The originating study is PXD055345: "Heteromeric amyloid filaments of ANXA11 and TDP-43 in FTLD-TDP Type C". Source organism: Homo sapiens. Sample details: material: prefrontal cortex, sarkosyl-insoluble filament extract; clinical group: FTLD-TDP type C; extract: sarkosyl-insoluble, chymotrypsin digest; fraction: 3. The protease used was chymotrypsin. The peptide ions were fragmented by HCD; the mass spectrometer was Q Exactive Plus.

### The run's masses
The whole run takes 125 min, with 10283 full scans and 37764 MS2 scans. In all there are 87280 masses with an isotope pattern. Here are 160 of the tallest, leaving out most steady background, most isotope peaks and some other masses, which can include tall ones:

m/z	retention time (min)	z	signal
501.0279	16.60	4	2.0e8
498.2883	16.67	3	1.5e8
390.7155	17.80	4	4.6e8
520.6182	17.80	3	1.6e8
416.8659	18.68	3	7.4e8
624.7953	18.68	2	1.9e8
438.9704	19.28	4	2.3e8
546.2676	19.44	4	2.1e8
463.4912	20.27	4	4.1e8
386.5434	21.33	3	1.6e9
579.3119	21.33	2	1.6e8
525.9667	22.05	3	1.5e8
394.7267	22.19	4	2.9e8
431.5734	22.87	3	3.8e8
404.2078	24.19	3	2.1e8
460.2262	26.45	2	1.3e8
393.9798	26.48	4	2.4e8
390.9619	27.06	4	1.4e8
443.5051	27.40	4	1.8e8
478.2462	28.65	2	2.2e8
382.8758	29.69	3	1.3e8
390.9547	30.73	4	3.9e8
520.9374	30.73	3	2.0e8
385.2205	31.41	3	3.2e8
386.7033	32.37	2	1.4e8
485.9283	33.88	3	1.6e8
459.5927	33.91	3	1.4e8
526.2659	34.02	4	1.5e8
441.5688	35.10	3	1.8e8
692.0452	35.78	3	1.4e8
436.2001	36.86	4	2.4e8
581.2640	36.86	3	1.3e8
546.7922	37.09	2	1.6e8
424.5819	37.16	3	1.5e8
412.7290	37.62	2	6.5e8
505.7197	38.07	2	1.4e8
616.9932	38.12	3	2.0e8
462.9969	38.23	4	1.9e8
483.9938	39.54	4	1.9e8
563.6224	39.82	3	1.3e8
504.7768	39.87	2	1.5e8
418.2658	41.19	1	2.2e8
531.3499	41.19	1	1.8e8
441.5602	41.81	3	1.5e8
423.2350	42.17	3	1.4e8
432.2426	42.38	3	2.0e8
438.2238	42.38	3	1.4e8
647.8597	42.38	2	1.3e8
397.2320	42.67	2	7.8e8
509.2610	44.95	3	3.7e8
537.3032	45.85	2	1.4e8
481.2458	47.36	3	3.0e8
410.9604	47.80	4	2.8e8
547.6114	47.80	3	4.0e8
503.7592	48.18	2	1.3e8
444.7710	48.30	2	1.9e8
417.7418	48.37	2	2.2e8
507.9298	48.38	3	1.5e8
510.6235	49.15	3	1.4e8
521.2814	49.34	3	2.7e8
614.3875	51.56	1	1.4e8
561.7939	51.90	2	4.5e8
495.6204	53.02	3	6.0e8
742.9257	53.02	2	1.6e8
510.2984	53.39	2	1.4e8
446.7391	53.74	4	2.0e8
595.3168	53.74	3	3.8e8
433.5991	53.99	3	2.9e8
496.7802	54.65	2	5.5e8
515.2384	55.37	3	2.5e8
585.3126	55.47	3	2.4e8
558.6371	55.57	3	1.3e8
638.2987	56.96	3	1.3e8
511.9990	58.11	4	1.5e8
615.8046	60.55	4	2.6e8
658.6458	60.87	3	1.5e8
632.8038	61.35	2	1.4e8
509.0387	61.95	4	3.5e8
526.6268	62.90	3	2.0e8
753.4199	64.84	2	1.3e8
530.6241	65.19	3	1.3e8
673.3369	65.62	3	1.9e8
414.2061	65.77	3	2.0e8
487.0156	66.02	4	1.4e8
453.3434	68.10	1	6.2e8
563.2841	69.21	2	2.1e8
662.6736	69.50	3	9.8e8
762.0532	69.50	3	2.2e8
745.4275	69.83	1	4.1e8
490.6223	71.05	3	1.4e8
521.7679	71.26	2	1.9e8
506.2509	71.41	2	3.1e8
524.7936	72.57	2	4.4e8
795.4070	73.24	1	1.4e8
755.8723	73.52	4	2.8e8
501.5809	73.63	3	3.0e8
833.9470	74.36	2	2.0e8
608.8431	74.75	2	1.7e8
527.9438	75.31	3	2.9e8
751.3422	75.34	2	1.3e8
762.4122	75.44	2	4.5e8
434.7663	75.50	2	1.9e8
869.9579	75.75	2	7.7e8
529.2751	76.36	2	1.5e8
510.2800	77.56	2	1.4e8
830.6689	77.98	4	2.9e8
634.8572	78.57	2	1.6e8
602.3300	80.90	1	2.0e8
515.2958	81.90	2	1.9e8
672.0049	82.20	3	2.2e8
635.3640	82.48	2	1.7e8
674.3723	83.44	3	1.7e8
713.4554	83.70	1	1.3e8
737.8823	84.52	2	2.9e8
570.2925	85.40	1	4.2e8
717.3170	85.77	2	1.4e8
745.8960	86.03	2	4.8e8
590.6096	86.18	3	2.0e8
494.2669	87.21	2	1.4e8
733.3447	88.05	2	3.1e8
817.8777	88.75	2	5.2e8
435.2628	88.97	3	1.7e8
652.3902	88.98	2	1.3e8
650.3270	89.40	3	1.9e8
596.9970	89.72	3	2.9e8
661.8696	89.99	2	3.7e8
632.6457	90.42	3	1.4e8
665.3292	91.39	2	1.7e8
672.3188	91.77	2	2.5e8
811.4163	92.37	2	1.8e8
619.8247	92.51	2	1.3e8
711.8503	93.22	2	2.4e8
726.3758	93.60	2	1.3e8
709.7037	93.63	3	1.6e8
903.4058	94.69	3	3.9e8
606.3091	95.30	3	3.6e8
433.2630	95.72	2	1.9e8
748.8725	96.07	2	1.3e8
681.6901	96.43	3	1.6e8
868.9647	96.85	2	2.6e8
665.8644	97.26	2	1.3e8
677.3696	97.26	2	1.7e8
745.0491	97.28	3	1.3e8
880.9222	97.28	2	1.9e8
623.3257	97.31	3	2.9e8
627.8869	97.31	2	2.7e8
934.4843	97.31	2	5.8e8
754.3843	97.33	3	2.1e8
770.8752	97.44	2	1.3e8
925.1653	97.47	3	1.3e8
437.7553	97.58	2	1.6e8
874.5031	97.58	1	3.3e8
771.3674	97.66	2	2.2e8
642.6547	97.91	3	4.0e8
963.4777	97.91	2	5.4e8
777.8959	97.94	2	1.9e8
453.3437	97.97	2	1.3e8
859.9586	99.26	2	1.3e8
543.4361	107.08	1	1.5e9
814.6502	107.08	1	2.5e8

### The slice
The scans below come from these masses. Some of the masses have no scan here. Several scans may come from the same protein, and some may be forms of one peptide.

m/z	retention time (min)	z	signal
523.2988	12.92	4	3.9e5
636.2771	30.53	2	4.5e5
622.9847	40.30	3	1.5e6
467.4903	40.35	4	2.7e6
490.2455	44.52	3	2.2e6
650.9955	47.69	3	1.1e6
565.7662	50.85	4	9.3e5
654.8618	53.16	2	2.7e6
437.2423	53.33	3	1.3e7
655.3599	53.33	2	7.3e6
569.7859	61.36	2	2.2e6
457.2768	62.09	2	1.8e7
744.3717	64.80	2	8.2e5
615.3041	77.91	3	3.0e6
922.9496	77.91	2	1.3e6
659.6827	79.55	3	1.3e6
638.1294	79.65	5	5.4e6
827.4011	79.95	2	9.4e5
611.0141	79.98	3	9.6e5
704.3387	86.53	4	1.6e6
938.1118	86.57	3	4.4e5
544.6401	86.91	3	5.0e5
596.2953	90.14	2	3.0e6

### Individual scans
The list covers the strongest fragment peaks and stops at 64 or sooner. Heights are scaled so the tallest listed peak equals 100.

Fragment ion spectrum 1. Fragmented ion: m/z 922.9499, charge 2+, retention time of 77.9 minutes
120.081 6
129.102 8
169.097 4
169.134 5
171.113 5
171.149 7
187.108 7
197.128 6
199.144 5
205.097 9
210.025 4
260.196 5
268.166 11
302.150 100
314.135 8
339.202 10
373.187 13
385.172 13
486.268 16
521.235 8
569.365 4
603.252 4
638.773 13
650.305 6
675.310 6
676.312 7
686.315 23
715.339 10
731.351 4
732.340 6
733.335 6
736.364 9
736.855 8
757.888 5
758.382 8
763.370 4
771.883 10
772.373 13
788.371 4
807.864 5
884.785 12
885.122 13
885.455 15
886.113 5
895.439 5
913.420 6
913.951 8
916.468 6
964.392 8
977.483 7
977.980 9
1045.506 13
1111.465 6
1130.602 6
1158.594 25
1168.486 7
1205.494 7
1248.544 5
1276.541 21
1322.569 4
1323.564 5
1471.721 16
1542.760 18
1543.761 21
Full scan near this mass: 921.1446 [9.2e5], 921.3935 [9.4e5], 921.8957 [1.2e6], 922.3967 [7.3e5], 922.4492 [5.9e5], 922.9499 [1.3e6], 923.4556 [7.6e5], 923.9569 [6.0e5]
Putative peptide: RTIDNMGKEIPTDAPW with an M+1 precursor
Chance of being right: 90%
Fragment ions:
205.097,y1
302.150,y2
373.187,y3
686.315,y6
486.268,b4
731.351,b6
788.371,b7
916.468,b8
1045.506,b9
1158.594,b10
1471.721,b13
736.364,b13(2+)
1542.760,b14
771.883,b14(2+)
763.370,b14-NH3(2+)
1130.602,a10
169.097,int(AP)
314.135,int(PTD)
385.172,int(PTDA)
1543.761,b14 isotope

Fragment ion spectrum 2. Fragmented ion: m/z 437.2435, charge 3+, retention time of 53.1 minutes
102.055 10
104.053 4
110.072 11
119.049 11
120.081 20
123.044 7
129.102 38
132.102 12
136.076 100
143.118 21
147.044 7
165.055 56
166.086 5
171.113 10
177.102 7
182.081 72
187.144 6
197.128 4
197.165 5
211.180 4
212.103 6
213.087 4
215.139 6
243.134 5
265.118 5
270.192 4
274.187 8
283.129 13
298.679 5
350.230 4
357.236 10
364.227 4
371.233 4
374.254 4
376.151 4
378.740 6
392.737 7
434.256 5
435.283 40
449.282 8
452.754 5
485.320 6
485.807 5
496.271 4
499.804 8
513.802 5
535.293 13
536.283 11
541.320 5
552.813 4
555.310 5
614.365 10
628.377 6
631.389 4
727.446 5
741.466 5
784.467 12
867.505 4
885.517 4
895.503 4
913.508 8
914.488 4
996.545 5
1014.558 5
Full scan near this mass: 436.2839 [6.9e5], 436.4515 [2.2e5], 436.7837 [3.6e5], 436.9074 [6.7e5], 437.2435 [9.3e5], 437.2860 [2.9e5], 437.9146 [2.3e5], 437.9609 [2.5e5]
Putative peptide: RLSKELGIETY with an M+1 precursor
Chance of being right: 99%
Fragment ions:
182.081,y1
283.129,y2
270.192,b2
485.320,b4
614.365,b5
727.446,b6
364.227,b6(2+)
784.467,b7
392.737,b7(2+)
449.282,b8(2+)
513.802,b9(2+)
265.118,y2-H2O
298.679,b5-H2O(2+)
102.055,imm E
136.076,imm Y

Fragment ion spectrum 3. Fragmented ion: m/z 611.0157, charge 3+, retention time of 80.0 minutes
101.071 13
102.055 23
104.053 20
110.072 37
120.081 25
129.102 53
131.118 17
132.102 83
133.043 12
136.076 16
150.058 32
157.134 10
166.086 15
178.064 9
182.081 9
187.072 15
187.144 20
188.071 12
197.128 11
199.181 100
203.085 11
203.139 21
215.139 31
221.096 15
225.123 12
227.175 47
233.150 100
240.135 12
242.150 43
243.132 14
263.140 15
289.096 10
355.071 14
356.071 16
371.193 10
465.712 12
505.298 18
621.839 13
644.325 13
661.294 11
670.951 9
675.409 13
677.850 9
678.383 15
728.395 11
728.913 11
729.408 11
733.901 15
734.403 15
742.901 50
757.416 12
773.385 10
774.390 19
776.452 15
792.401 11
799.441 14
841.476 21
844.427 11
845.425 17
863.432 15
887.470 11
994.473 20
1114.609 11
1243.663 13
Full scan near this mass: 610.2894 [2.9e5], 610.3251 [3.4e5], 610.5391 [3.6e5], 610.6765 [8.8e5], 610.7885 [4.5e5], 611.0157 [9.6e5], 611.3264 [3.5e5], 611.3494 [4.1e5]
Putative peptide: IQEKTQLKGSELEITL with an M+1 precursor
Chance of being right: 99%
Fragment ions:
132.102,y1
233.150,y2
242.150,b2
371.193,b3
728.395,b6
841.476,b7
621.839,b11(2+)
678.383,b12(2+)
742.901,b13(2+)
799.441,b14(2+)
215.139,y2-H2O
225.123,b2-NH3
733.901,b13-H2O(2+)
101.071,imm Q
102.055,imm E
734.403,b13-H2O(2+) isotope

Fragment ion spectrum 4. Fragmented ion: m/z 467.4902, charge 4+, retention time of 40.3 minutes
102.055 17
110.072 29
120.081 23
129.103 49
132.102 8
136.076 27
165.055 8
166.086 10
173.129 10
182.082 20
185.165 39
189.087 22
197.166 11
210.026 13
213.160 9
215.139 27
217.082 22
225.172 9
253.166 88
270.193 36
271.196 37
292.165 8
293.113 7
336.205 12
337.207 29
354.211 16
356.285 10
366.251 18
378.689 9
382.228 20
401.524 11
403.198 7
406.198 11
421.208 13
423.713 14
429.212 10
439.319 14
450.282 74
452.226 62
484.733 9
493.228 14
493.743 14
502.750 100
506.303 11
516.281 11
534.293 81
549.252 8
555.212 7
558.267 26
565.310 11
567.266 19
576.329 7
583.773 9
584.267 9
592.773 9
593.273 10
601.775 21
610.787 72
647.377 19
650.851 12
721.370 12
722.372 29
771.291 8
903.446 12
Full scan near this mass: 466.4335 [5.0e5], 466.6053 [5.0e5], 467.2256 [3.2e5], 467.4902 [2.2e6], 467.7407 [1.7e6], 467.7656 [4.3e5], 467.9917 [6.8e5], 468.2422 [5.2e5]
Putative peptide: KYELISETGGSHDKRF
Chance of being right: 99%
Fragment ions:
166.086,y1
450.282,y3
565.310,y4
423.713,y7(2+)
903.446,y8
452.226,y8(2+)
502.750,y9(2+)
567.266,y10(2+)
610.787,y11(2+)
292.165,b2
421.208,b3
534.293,b4
647.377,b5
493.743,y9-H2O(2+)
558.267,y10-H2O(2+)
403.198,b3-H2O
516.281,b4-H2O
189.087,int(SE-CO)
217.082,int(SE)
293.113,int(YE)
406.198,int(YEL)
102.055,imm E
110.072,imm H
120.081,imm F
136.076,imm Y

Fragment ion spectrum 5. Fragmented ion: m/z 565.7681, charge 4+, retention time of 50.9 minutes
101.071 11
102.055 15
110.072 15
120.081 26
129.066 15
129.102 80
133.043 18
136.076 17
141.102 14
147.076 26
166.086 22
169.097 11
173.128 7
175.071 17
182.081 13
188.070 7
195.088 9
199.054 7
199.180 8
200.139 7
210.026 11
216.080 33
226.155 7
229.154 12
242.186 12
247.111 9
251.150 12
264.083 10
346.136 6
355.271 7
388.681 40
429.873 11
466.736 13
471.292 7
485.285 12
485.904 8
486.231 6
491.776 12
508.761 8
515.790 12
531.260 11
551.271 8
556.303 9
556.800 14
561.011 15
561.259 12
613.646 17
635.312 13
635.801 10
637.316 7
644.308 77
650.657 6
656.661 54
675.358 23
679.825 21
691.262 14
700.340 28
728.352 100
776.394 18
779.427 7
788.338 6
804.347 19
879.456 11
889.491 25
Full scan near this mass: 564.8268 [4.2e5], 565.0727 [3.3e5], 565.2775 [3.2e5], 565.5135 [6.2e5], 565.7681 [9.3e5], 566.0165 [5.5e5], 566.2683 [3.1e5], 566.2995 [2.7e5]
Putative peptide: C[+57.0215]MEGRGIPAPEEERTRQGW with an M+1 precursor
Chance of being right: 99%
Fragment ions:
466.736,y7(2+)
531.260,y8(2+)
644.308,y10(2+)
429.873,y10(3+)
679.825,y11(2+)
728.352,y12(2+)
485.904,y12(3+)
613.646,y16(3+)
656.661,y17(3+)
700.340,y18(3+)
691.262,b6
346.136,b6(2+)
804.347,b7
133.043,a1
264.083,a2
561.011,precursor-H2O(4+)
561.259,precursor-NH3(4+)
141.102,int(PA-CO)
169.097,int(PA)
101.071,imm Q
102.055,imm E

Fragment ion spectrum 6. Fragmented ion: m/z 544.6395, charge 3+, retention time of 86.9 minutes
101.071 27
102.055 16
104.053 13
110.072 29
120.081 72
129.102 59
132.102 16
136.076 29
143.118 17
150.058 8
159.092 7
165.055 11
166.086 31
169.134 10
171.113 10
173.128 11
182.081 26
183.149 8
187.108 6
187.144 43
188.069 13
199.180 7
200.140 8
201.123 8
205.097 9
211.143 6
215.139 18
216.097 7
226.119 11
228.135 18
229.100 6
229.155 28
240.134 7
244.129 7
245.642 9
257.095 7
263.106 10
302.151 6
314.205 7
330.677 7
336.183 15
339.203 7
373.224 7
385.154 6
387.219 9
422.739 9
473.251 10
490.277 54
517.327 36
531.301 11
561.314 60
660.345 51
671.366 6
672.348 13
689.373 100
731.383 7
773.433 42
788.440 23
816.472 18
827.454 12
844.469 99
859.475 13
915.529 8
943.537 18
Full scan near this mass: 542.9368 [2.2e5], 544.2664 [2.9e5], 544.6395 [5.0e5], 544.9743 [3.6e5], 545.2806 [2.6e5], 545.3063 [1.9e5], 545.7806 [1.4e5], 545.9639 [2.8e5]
Putative peptide: VRFQELAVQAPRAF
Chance of being right: 99%
Fragment ions:
166.086,y1
490.277,y4
245.642,y4(2+)
561.314,y5
689.373,y6
788.440,y7
859.475,y8
531.301,b4
660.345,b5
330.677,b5(2+)
773.433,b6
387.219,b6(2+)
844.469,b7
422.739,b7(2+)
943.537,b8
473.251,y4-NH3
672.348,y6-NH3
120.081,b2-NH3(2+)
816.472,a7
143.118,int(AV-CO)
171.113,int(AV)
200.140,int(VQ-CO)
228.135,int(VQ)
101.071,imm Q
102.055,imm E

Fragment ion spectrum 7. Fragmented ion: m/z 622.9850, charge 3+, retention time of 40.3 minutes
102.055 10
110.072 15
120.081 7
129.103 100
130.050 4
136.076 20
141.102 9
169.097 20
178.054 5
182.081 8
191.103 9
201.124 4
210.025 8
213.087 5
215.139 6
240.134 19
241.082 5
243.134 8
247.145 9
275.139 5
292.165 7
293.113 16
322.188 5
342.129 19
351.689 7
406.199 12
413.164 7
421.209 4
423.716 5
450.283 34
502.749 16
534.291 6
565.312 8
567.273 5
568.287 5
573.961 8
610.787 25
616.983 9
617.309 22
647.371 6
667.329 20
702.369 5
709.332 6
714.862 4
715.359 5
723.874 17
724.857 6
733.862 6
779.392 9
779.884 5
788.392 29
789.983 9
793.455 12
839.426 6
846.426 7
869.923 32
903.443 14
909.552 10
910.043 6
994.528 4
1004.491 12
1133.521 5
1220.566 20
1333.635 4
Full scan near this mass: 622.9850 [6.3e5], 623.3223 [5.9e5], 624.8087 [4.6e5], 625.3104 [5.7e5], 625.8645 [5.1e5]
Same neutral mass as scan 4, at another charge and at about the same time. Recurring here: scan 4's b5, y3, y4, y7(2+), y8, y9(2+), y10(2+) and y11(2+).
Putative peptide: KYELISETGGSHDKRF
Chance of being right: 99%
Fragment ions:
322.188,y2
450.283,y3
565.312,y4
702.369,y5
351.689,y5(2+)
846.426,y7
423.716,y7(2+)
903.443,y8
1004.491,y9
502.749,y9(2+)
567.273,y10(2+)
1220.566,y11
610.787,y11(2+)
667.329,y12(2+)
723.874,y13(2+)
788.392,y14(2+)
869.923,y15(2+)
292.165,b2
421.209,b3
534.291,b4
647.371,b5
709.332,b13(2+)
714.862,y13-H2O(2+)
715.359,y13-NH3(2+)
779.392,y14-H2O(2+)
779.884,y14-NH3(2+)
275.139,b2-NH3
616.983,precursor-H2O(3+)
617.309,precursor-NH3(3+)
201.124,int(IS)
215.139,int(EL-CO)
243.134,int(EL)
293.113,int(YE)
406.199,int(YEL)
102.055,imm E
110.072,imm H
120.081,imm F
136.076,imm Y

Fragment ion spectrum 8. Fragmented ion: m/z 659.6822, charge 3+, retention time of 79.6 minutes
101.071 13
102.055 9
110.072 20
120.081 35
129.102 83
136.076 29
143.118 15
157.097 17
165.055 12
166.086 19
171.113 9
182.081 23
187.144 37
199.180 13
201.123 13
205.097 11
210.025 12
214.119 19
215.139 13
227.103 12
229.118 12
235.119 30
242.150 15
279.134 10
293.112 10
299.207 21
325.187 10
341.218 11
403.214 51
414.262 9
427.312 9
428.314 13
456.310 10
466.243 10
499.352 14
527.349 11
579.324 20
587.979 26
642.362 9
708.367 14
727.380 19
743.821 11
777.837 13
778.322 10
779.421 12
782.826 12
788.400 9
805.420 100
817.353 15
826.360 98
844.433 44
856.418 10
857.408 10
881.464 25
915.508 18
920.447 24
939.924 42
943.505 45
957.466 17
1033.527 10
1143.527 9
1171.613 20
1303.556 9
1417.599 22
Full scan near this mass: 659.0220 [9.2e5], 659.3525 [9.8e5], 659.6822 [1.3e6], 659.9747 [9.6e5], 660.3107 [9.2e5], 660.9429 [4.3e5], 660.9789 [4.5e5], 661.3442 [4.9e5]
Putative peptide: LGRVMETGVIDPEIQRY with an M+1 precursor
Chance of being right: 98%
Fragment ions:
182.081,y1
466.243,y3
579.324,y4
708.367,y5
805.420,y6
403.214,y6(2+)
920.447,y7
1033.527,y8
171.113,b2
844.433,b8
943.505,b9
1171.613,b11
788.400,y6-NH3
143.118,a2
915.508,a9
101.071,imm Q
102.055,imm E
136.076,imm Y

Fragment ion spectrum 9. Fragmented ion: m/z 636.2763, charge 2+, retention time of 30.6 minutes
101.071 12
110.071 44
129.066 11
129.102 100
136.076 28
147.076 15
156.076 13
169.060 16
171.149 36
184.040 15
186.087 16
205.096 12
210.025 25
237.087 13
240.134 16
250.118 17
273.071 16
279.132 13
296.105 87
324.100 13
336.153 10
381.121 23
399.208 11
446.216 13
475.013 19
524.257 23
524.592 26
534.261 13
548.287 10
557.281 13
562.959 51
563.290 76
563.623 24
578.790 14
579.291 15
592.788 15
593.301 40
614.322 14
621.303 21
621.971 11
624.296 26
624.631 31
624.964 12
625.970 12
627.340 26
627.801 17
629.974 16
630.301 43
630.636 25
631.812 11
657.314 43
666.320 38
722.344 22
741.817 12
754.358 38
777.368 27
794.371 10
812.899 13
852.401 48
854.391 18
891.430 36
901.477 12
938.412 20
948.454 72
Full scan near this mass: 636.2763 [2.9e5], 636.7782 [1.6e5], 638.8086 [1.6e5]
Putative peptide: C[+57.0215]YGPQGSRSPY
Chance of being right: 99%
Fragment ions:
279.132,y2
666.320,y6
794.371,y7
891.430,y8
446.216,y8(2+)
948.454,y9
324.100,b2
381.121,b3
296.105,a2
101.071,imm Q
136.076,imm Y

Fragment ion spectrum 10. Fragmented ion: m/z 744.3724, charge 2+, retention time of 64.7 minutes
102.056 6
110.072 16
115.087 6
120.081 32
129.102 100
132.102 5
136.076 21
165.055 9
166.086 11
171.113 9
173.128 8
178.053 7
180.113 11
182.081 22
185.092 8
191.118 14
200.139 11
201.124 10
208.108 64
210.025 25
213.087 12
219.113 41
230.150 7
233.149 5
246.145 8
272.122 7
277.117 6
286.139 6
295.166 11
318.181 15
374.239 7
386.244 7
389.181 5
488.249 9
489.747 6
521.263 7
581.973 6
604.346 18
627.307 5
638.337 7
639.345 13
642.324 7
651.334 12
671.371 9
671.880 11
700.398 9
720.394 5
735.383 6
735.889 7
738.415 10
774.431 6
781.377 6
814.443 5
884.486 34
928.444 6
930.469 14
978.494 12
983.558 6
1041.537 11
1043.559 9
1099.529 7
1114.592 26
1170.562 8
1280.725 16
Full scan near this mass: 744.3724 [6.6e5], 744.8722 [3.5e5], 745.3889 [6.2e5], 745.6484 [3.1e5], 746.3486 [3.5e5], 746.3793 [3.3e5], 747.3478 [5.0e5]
Putative peptide: FAVADSSKAGATSLY
Chance of being right: 90%
Fragment ions:
182.081,y1
295.166,y2
1099.529,y11
1170.562,y12
219.113,b2
318.181,b3
191.118,a2
286.139,int(VAD)
120.081,imm F
136.076,imm Y

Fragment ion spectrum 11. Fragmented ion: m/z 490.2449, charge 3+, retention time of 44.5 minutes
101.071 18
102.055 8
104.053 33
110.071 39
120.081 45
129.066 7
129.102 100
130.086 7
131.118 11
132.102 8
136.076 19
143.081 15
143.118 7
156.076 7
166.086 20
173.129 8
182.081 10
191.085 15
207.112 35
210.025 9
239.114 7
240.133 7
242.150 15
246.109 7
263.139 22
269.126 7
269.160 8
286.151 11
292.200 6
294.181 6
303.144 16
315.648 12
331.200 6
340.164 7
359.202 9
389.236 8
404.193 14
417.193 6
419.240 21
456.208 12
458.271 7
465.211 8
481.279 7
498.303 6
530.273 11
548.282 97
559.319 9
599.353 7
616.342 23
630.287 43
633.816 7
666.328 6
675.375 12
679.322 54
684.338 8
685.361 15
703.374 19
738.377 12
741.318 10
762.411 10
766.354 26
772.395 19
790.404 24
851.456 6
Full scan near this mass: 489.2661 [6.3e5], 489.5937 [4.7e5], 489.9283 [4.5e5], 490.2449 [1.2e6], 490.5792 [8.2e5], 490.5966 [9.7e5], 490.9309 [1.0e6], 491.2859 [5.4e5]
Putative peptide: TTRVTGSSMERPF
Chance of being right: 99%
Fragment ions:
166.086,y1
263.139,y2
419.240,y3
548.282,y4
679.322,y5
340.164,y5(2+)
766.354,y6
633.816,y11(2+)
684.338,y12(2+)
359.202,b3
458.271,b4
559.319,b5
616.342,b6
703.374,b7
790.404,b8
530.273,y4-H2O
685.361,b7-H2O
772.395,b8-H2O
675.375,a7
762.411,a8
246.109,int(TGS)
286.151,int(ER)
417.193,int(MER)
102.055,imm E
104.053,imm M
120.081,imm F

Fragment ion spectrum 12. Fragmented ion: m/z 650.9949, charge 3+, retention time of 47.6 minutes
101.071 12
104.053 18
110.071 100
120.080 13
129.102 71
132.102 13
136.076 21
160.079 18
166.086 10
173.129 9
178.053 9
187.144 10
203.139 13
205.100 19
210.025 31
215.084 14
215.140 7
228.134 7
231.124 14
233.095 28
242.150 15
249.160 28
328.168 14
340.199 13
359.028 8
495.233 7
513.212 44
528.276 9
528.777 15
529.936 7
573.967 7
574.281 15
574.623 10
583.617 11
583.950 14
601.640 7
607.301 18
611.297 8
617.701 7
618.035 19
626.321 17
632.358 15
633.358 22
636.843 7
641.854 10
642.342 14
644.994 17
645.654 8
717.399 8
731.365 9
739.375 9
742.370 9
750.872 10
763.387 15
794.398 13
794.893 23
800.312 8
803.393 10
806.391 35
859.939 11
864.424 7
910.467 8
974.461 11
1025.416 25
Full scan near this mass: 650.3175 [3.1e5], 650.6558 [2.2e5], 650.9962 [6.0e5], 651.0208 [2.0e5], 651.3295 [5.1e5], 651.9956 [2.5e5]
Putative peptide: MTIQQKEDITHSAQHAL
Chance of being right: 99%
Fragment ions:
132.102,y1
203.139,y2
340.199,y3
626.321,y6
763.387,y7
864.424,y8
611.297,y11(2+)
739.375,y13(2+)
803.393,y14(2+)
859.939,y15(2+)
910.467,y16(2+)
233.095,b2
974.461,b8
742.370,b13(2+)
806.391,b14(2+)
794.398,y14-H2O(2+)
794.893,y14-NH3(2+)
215.084,b2-H2O
328.168,b3-H2O
205.100,a2
644.994,precursor-H2O(3+)
187.144,int(TI-CO)
215.140,int(TI)
242.150,int(IQ)
101.071,imm Q
104.053,imm M
110.071,imm H

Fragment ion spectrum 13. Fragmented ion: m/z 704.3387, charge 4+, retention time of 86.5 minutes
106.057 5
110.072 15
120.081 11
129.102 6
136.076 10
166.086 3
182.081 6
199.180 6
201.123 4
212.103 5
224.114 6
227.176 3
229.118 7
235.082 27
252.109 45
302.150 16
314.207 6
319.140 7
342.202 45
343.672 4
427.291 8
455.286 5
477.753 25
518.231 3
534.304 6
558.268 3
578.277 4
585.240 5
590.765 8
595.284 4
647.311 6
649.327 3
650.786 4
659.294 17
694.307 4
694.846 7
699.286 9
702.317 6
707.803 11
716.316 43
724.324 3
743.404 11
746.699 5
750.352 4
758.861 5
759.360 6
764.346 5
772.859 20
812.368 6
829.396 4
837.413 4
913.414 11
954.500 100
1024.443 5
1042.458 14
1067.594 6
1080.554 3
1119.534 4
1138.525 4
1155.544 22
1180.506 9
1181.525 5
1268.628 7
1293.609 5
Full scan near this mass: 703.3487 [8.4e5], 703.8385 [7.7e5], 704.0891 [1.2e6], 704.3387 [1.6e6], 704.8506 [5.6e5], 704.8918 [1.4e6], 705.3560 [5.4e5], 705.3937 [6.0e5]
Putative peptide: NHPVTHVDQSSDNIIIETLNHEHY with an M+2 precursor
Chance of being right: 99%
Fragment ions:
182.081,y1
319.140,y2
585.240,y4
699.286,y5
812.368,y6
913.414,y7
1042.458,y8
1155.544,y9
578.277,y9(2+)
1268.628,y10
252.109,b2
343.672,b6(2+)
558.268,b10(2+)
659.294,b12(2+)
716.316,b13(2+)
772.859,b14(2+)
829.396,b15(2+)
1024.443,y8-H2O
1138.525,y9-NH3
235.082,b2-NH3
650.786,b12-NH3(2+)
707.803,b13-NH3(2+)
764.346,b14-NH3(2+)
224.114,a2
199.180,int(II-CO)
201.123,int(VT)
227.176,int(II)
534.304,int(PVTHV)
649.327,int(PVTHVD)
110.072,imm H
136.076,imm Y

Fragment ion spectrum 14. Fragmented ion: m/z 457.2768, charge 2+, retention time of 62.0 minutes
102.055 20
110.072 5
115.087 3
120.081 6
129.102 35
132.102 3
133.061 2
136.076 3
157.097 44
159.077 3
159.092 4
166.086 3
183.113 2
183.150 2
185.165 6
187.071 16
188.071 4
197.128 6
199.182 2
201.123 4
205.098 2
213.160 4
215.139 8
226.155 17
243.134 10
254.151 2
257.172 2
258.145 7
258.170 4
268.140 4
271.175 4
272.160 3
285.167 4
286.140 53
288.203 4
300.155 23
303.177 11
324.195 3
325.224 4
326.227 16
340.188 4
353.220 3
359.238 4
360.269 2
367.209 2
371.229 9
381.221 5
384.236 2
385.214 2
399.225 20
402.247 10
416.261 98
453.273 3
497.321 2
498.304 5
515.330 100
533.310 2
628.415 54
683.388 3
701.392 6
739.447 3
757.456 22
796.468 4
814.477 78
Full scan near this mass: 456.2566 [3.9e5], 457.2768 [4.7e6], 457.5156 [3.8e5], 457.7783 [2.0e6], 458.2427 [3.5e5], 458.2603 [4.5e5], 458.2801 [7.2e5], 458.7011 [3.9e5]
Putative peptide: VGELVGARL
Chance of being right: 90%
Fragment ions:
132.102,y1
288.203,y2
359.238,y3
416.261,y4
515.330,y5
258.170,y5(2+)
628.415,y6
757.456,y7
814.477,y8
157.097,b2
286.140,b3
399.225,b4
271.175,y2-NH3
498.304,y5-NH3
739.447,y7-H2O
796.468,y8-H2O
129.102,a2
258.145,a3
371.229,a4
159.077,int(GE-CO)
185.165,int(LV-CO)
187.071,int(GE)
213.160,int(LV)
215.139,int(EL-CO)
243.134,int(EL)
285.167,int(GAR)
300.155,int(GEL)
384.236,int(VGAR)
102.055,imm E

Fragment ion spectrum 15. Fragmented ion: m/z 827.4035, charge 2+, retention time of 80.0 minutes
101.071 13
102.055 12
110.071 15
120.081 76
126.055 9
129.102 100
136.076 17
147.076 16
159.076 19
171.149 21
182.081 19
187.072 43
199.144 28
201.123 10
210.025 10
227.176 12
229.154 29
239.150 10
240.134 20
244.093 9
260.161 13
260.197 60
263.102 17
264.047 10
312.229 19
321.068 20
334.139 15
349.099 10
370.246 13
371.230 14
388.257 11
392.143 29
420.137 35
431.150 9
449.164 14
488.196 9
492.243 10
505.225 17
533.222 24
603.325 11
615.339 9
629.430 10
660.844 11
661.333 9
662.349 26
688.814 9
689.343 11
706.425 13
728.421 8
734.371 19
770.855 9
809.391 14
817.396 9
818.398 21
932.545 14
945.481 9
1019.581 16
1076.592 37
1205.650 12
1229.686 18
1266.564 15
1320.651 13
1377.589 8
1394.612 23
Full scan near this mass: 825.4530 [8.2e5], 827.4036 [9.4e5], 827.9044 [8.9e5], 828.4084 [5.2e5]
Putative peptide: no reliable match

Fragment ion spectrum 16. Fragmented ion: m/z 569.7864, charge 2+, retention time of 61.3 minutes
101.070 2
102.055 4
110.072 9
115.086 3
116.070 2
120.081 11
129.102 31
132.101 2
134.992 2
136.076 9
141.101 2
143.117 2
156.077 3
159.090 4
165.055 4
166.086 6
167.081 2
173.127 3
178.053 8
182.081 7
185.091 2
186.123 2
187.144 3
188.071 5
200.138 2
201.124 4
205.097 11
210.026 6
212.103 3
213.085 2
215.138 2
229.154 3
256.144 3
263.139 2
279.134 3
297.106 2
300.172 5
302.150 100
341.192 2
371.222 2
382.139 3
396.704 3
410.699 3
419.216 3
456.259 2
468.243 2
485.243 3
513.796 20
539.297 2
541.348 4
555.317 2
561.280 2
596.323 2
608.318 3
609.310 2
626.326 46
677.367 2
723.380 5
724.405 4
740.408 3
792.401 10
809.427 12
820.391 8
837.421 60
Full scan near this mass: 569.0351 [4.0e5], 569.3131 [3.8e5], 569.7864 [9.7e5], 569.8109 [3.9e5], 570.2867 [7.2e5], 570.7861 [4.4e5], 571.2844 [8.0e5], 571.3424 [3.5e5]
Putative peptide: SPRIGDPNPW
Chance of being right: 99%
Fragment ions:
205.097,y1
302.150,y2
185.091,b2
341.192,b3
626.326,b6
723.380,b7
837.421,b8
419.216,b8(2+)
167.081,b2-H2O
608.318,b6-H2O
820.391,b8-NH3
410.699,b8-NH3(2+)
809.427,a8
561.280,precursor-NH3(2+)
212.103,int(PN)
213.085,int(DP)
539.297,int(PRIGD)
159.090,imm W

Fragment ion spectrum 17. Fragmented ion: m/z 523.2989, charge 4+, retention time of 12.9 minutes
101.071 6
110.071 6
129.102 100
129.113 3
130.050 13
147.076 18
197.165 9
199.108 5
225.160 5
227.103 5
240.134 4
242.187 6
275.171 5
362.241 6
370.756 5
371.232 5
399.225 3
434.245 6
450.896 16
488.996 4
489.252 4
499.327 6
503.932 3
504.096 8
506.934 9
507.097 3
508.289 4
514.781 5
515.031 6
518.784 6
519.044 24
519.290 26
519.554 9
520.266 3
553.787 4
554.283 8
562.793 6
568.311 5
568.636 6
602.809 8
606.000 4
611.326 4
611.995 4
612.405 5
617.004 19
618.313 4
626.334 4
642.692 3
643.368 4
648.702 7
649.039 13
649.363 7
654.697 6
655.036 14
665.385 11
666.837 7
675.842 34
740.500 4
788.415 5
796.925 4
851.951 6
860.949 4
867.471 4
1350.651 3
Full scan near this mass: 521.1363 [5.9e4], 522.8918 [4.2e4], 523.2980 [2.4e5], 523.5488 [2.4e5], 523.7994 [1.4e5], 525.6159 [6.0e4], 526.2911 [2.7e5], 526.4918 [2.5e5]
Putative peptide: none found

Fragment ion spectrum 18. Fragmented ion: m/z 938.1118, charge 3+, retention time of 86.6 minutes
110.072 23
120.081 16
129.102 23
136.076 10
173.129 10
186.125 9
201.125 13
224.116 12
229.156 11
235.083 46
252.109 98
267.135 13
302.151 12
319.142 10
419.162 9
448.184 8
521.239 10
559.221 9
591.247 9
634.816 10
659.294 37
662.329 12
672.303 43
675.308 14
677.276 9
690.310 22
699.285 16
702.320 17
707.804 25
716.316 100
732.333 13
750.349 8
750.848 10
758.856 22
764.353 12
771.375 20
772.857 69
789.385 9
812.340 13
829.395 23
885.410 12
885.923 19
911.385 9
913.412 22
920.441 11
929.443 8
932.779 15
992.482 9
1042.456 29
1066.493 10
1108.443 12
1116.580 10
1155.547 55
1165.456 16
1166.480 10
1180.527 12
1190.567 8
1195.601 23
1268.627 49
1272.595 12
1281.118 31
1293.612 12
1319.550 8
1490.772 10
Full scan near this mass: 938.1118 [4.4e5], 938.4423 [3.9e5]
Putative peptide: NHPVTHVDQSSDNIIIETLNHEHY
Chance of being right: 90%
Fragment ions:
319.142,y2
448.184,y3
699.285,y5
913.412,y7
1042.456,y8
1155.547,y9
1268.627,y10
634.816,y10(2+)
1281.118,y22(2+)
252.109,b2
659.294,b12(2+)
716.316,b13(2+)
772.857,b14(2+)
829.395,b15(2+)
1272.595,y22-NH3(2+)
235.083,b2-NH3
707.804,b13-NH3(2+)
992.482,b18-NH3(2+)
224.116,a2
173.129,int(VT-CO)
201.125,int(VT)
110.072,imm H
136.076,imm Y

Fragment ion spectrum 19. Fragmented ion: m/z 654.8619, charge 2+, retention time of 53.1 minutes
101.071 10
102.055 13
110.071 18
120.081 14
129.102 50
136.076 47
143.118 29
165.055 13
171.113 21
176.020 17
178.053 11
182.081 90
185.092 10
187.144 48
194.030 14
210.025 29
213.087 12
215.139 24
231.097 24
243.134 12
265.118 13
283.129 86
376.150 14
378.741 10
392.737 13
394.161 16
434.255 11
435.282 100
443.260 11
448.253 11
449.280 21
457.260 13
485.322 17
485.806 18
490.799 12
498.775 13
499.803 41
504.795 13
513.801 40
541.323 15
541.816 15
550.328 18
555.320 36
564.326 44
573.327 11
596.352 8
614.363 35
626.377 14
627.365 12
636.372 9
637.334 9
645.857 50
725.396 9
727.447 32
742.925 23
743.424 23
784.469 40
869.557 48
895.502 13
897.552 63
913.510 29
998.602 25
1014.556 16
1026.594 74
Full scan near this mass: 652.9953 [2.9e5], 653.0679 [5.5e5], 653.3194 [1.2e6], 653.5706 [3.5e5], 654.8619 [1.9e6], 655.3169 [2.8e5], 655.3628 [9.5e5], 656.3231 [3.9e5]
Putative peptide: RLSKELGIETY
Chance of being right: 99%
Fragment ions:
182.081,y1
283.129,y2
485.322,b4
614.363,b5
727.447,b6
784.469,b7
392.737,b7(2+)
897.552,b8
449.280,b8(2+)
1026.594,b9
513.801,b9(2+)
564.326,b10(2+)
265.118,y2-H2O
394.161,y3-H2O
596.352,b5-H2O
504.795,b9-H2O(2+)
555.320,b10-H2O(2+)
869.557,a8
998.602,a9
645.857,precursor-H2O(2+)
143.118,int(LG-CO)
171.113,int(LG)
213.087,int(ET-H2O)
215.139,int(EL-CO)
231.097,int(ET)
243.134,int(EL)
102.055,imm E
136.076,imm Y

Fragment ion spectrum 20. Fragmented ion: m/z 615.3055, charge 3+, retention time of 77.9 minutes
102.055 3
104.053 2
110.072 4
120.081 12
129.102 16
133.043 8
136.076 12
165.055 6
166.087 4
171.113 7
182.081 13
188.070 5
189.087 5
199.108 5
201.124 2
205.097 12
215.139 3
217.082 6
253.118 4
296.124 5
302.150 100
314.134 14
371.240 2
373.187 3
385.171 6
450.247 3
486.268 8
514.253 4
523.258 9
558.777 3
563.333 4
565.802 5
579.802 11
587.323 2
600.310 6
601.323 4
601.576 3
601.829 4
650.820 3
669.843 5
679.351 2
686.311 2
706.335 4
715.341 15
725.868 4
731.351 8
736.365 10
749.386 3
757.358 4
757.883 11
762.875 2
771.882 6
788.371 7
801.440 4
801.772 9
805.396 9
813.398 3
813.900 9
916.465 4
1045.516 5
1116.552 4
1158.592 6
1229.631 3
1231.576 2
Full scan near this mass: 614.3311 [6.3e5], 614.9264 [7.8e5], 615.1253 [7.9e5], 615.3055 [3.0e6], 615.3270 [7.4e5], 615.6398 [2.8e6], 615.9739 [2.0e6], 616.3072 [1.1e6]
Putative peptide: RTIDNMGKEIPTDAPW
Chance of being right: 99%
Fragment ions:
205.097,y1
302.150,y2
373.187,y3
686.311,y6
371.240,b3
486.268,b4
600.310,b5
731.351,b6
788.371,b7
916.465,b8
1045.516,b9
523.258,b9(2+)
1158.592,b10
579.802,b10(2+)
736.365,b13(2+)
771.882,b14(2+)
514.253,b9-H2O(2+)
669.843,b12-H2O(2+)
762.875,b14-H2O(2+)
171.113,int(PT-CO)
189.087,int(TD-CO)
199.108,int(PT)
215.139,int(TI)
217.082,int(TD)
296.124,int(PTD-H2O)
314.134,int(PTD)
385.171,int(PTDA)
102.055,imm E
104.053,imm M

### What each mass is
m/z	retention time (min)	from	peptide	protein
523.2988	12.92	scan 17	not assigned	-
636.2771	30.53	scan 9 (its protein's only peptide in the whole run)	C[+57.0215]YGPQGSRSPY	FKBP8 (rests on one peptide)
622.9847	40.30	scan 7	KYELISETGGSHDKRF	STRBP (or a close relative)
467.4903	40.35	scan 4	KYELISETGGSHDKRF	STRBP (or a close relative)
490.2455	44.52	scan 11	TTRVTGSSMERPF	CNTNAP1
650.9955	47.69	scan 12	MTIQQKEDITHSAQHAL	STRBP
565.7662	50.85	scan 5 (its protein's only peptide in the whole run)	C[+57.0215]MEGRGIPAPEEERTRQGW with an M+1 precursor	AHSA1 (rests on one peptide)
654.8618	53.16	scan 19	RLSKELGIETY	MAOA
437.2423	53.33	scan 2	RLSKELGIETY with an M+1 precursor	MAOA
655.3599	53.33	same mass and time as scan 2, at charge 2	RLSKELGIETY with an M+1 precursor	MAOA
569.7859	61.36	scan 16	SPRIGDPNPW	CNTNAP1
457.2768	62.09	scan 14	VGELVGARL	-
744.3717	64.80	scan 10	FAVADSSKAGATSLY	LGI3
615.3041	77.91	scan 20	RTIDNMGKEIPTDAPW	MAOA
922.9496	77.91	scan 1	RTIDNMGKEIPTDAPW with an M+1 precursor	MAOA
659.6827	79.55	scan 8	LGRVMETGVIDPEIQRY with an M+1 precursor	CNTNAP1
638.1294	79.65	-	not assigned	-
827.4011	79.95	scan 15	not assigned	-
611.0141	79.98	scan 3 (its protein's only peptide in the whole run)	IQEKTQLKGSELEITL with an M+1 precursor	IARS1 (rests on one peptide)
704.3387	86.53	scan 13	NHPVTHVDQSSDNIIIETLNHEHY with an M+2 precursor	MAOA
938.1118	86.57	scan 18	NHPVTHVDQSSDNIIIETLNHEHY	MAOA
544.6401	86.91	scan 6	VRFQELAVQAPRAF	LGI3
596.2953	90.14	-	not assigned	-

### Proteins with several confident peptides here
- Scans 1, 2, 13, 18, 19 and 20: 3 peptides of Amine oxidase [flavin-containing] A (MAOA, P21397). These scans cover residues 79-89, 129-144 and 241-264 of its 527 residues.
- Scans 4, 7 and 12: 2 peptides of Spermatid perinuclear RNA-binding protein (STRBP, Q96SI9). These scans cover residues 298-314 and 526-541 of its 672 residues. 1 of the peptides could also come from a close relative.
- Scans 6 and 10: 2 peptides of Leucine-rich repeat LGI family member 3 (LGI3, Q8N145). These scans cover residues 343-357 and 503-516 of its 548 residues.
- Scans 8, 11 and 16: 3 peptides of Contactin-associated protein 1 (CNTNAP1, P78357). These scans cover residues 62-71, 633-645 and 1185-1201 of its 1384 residues.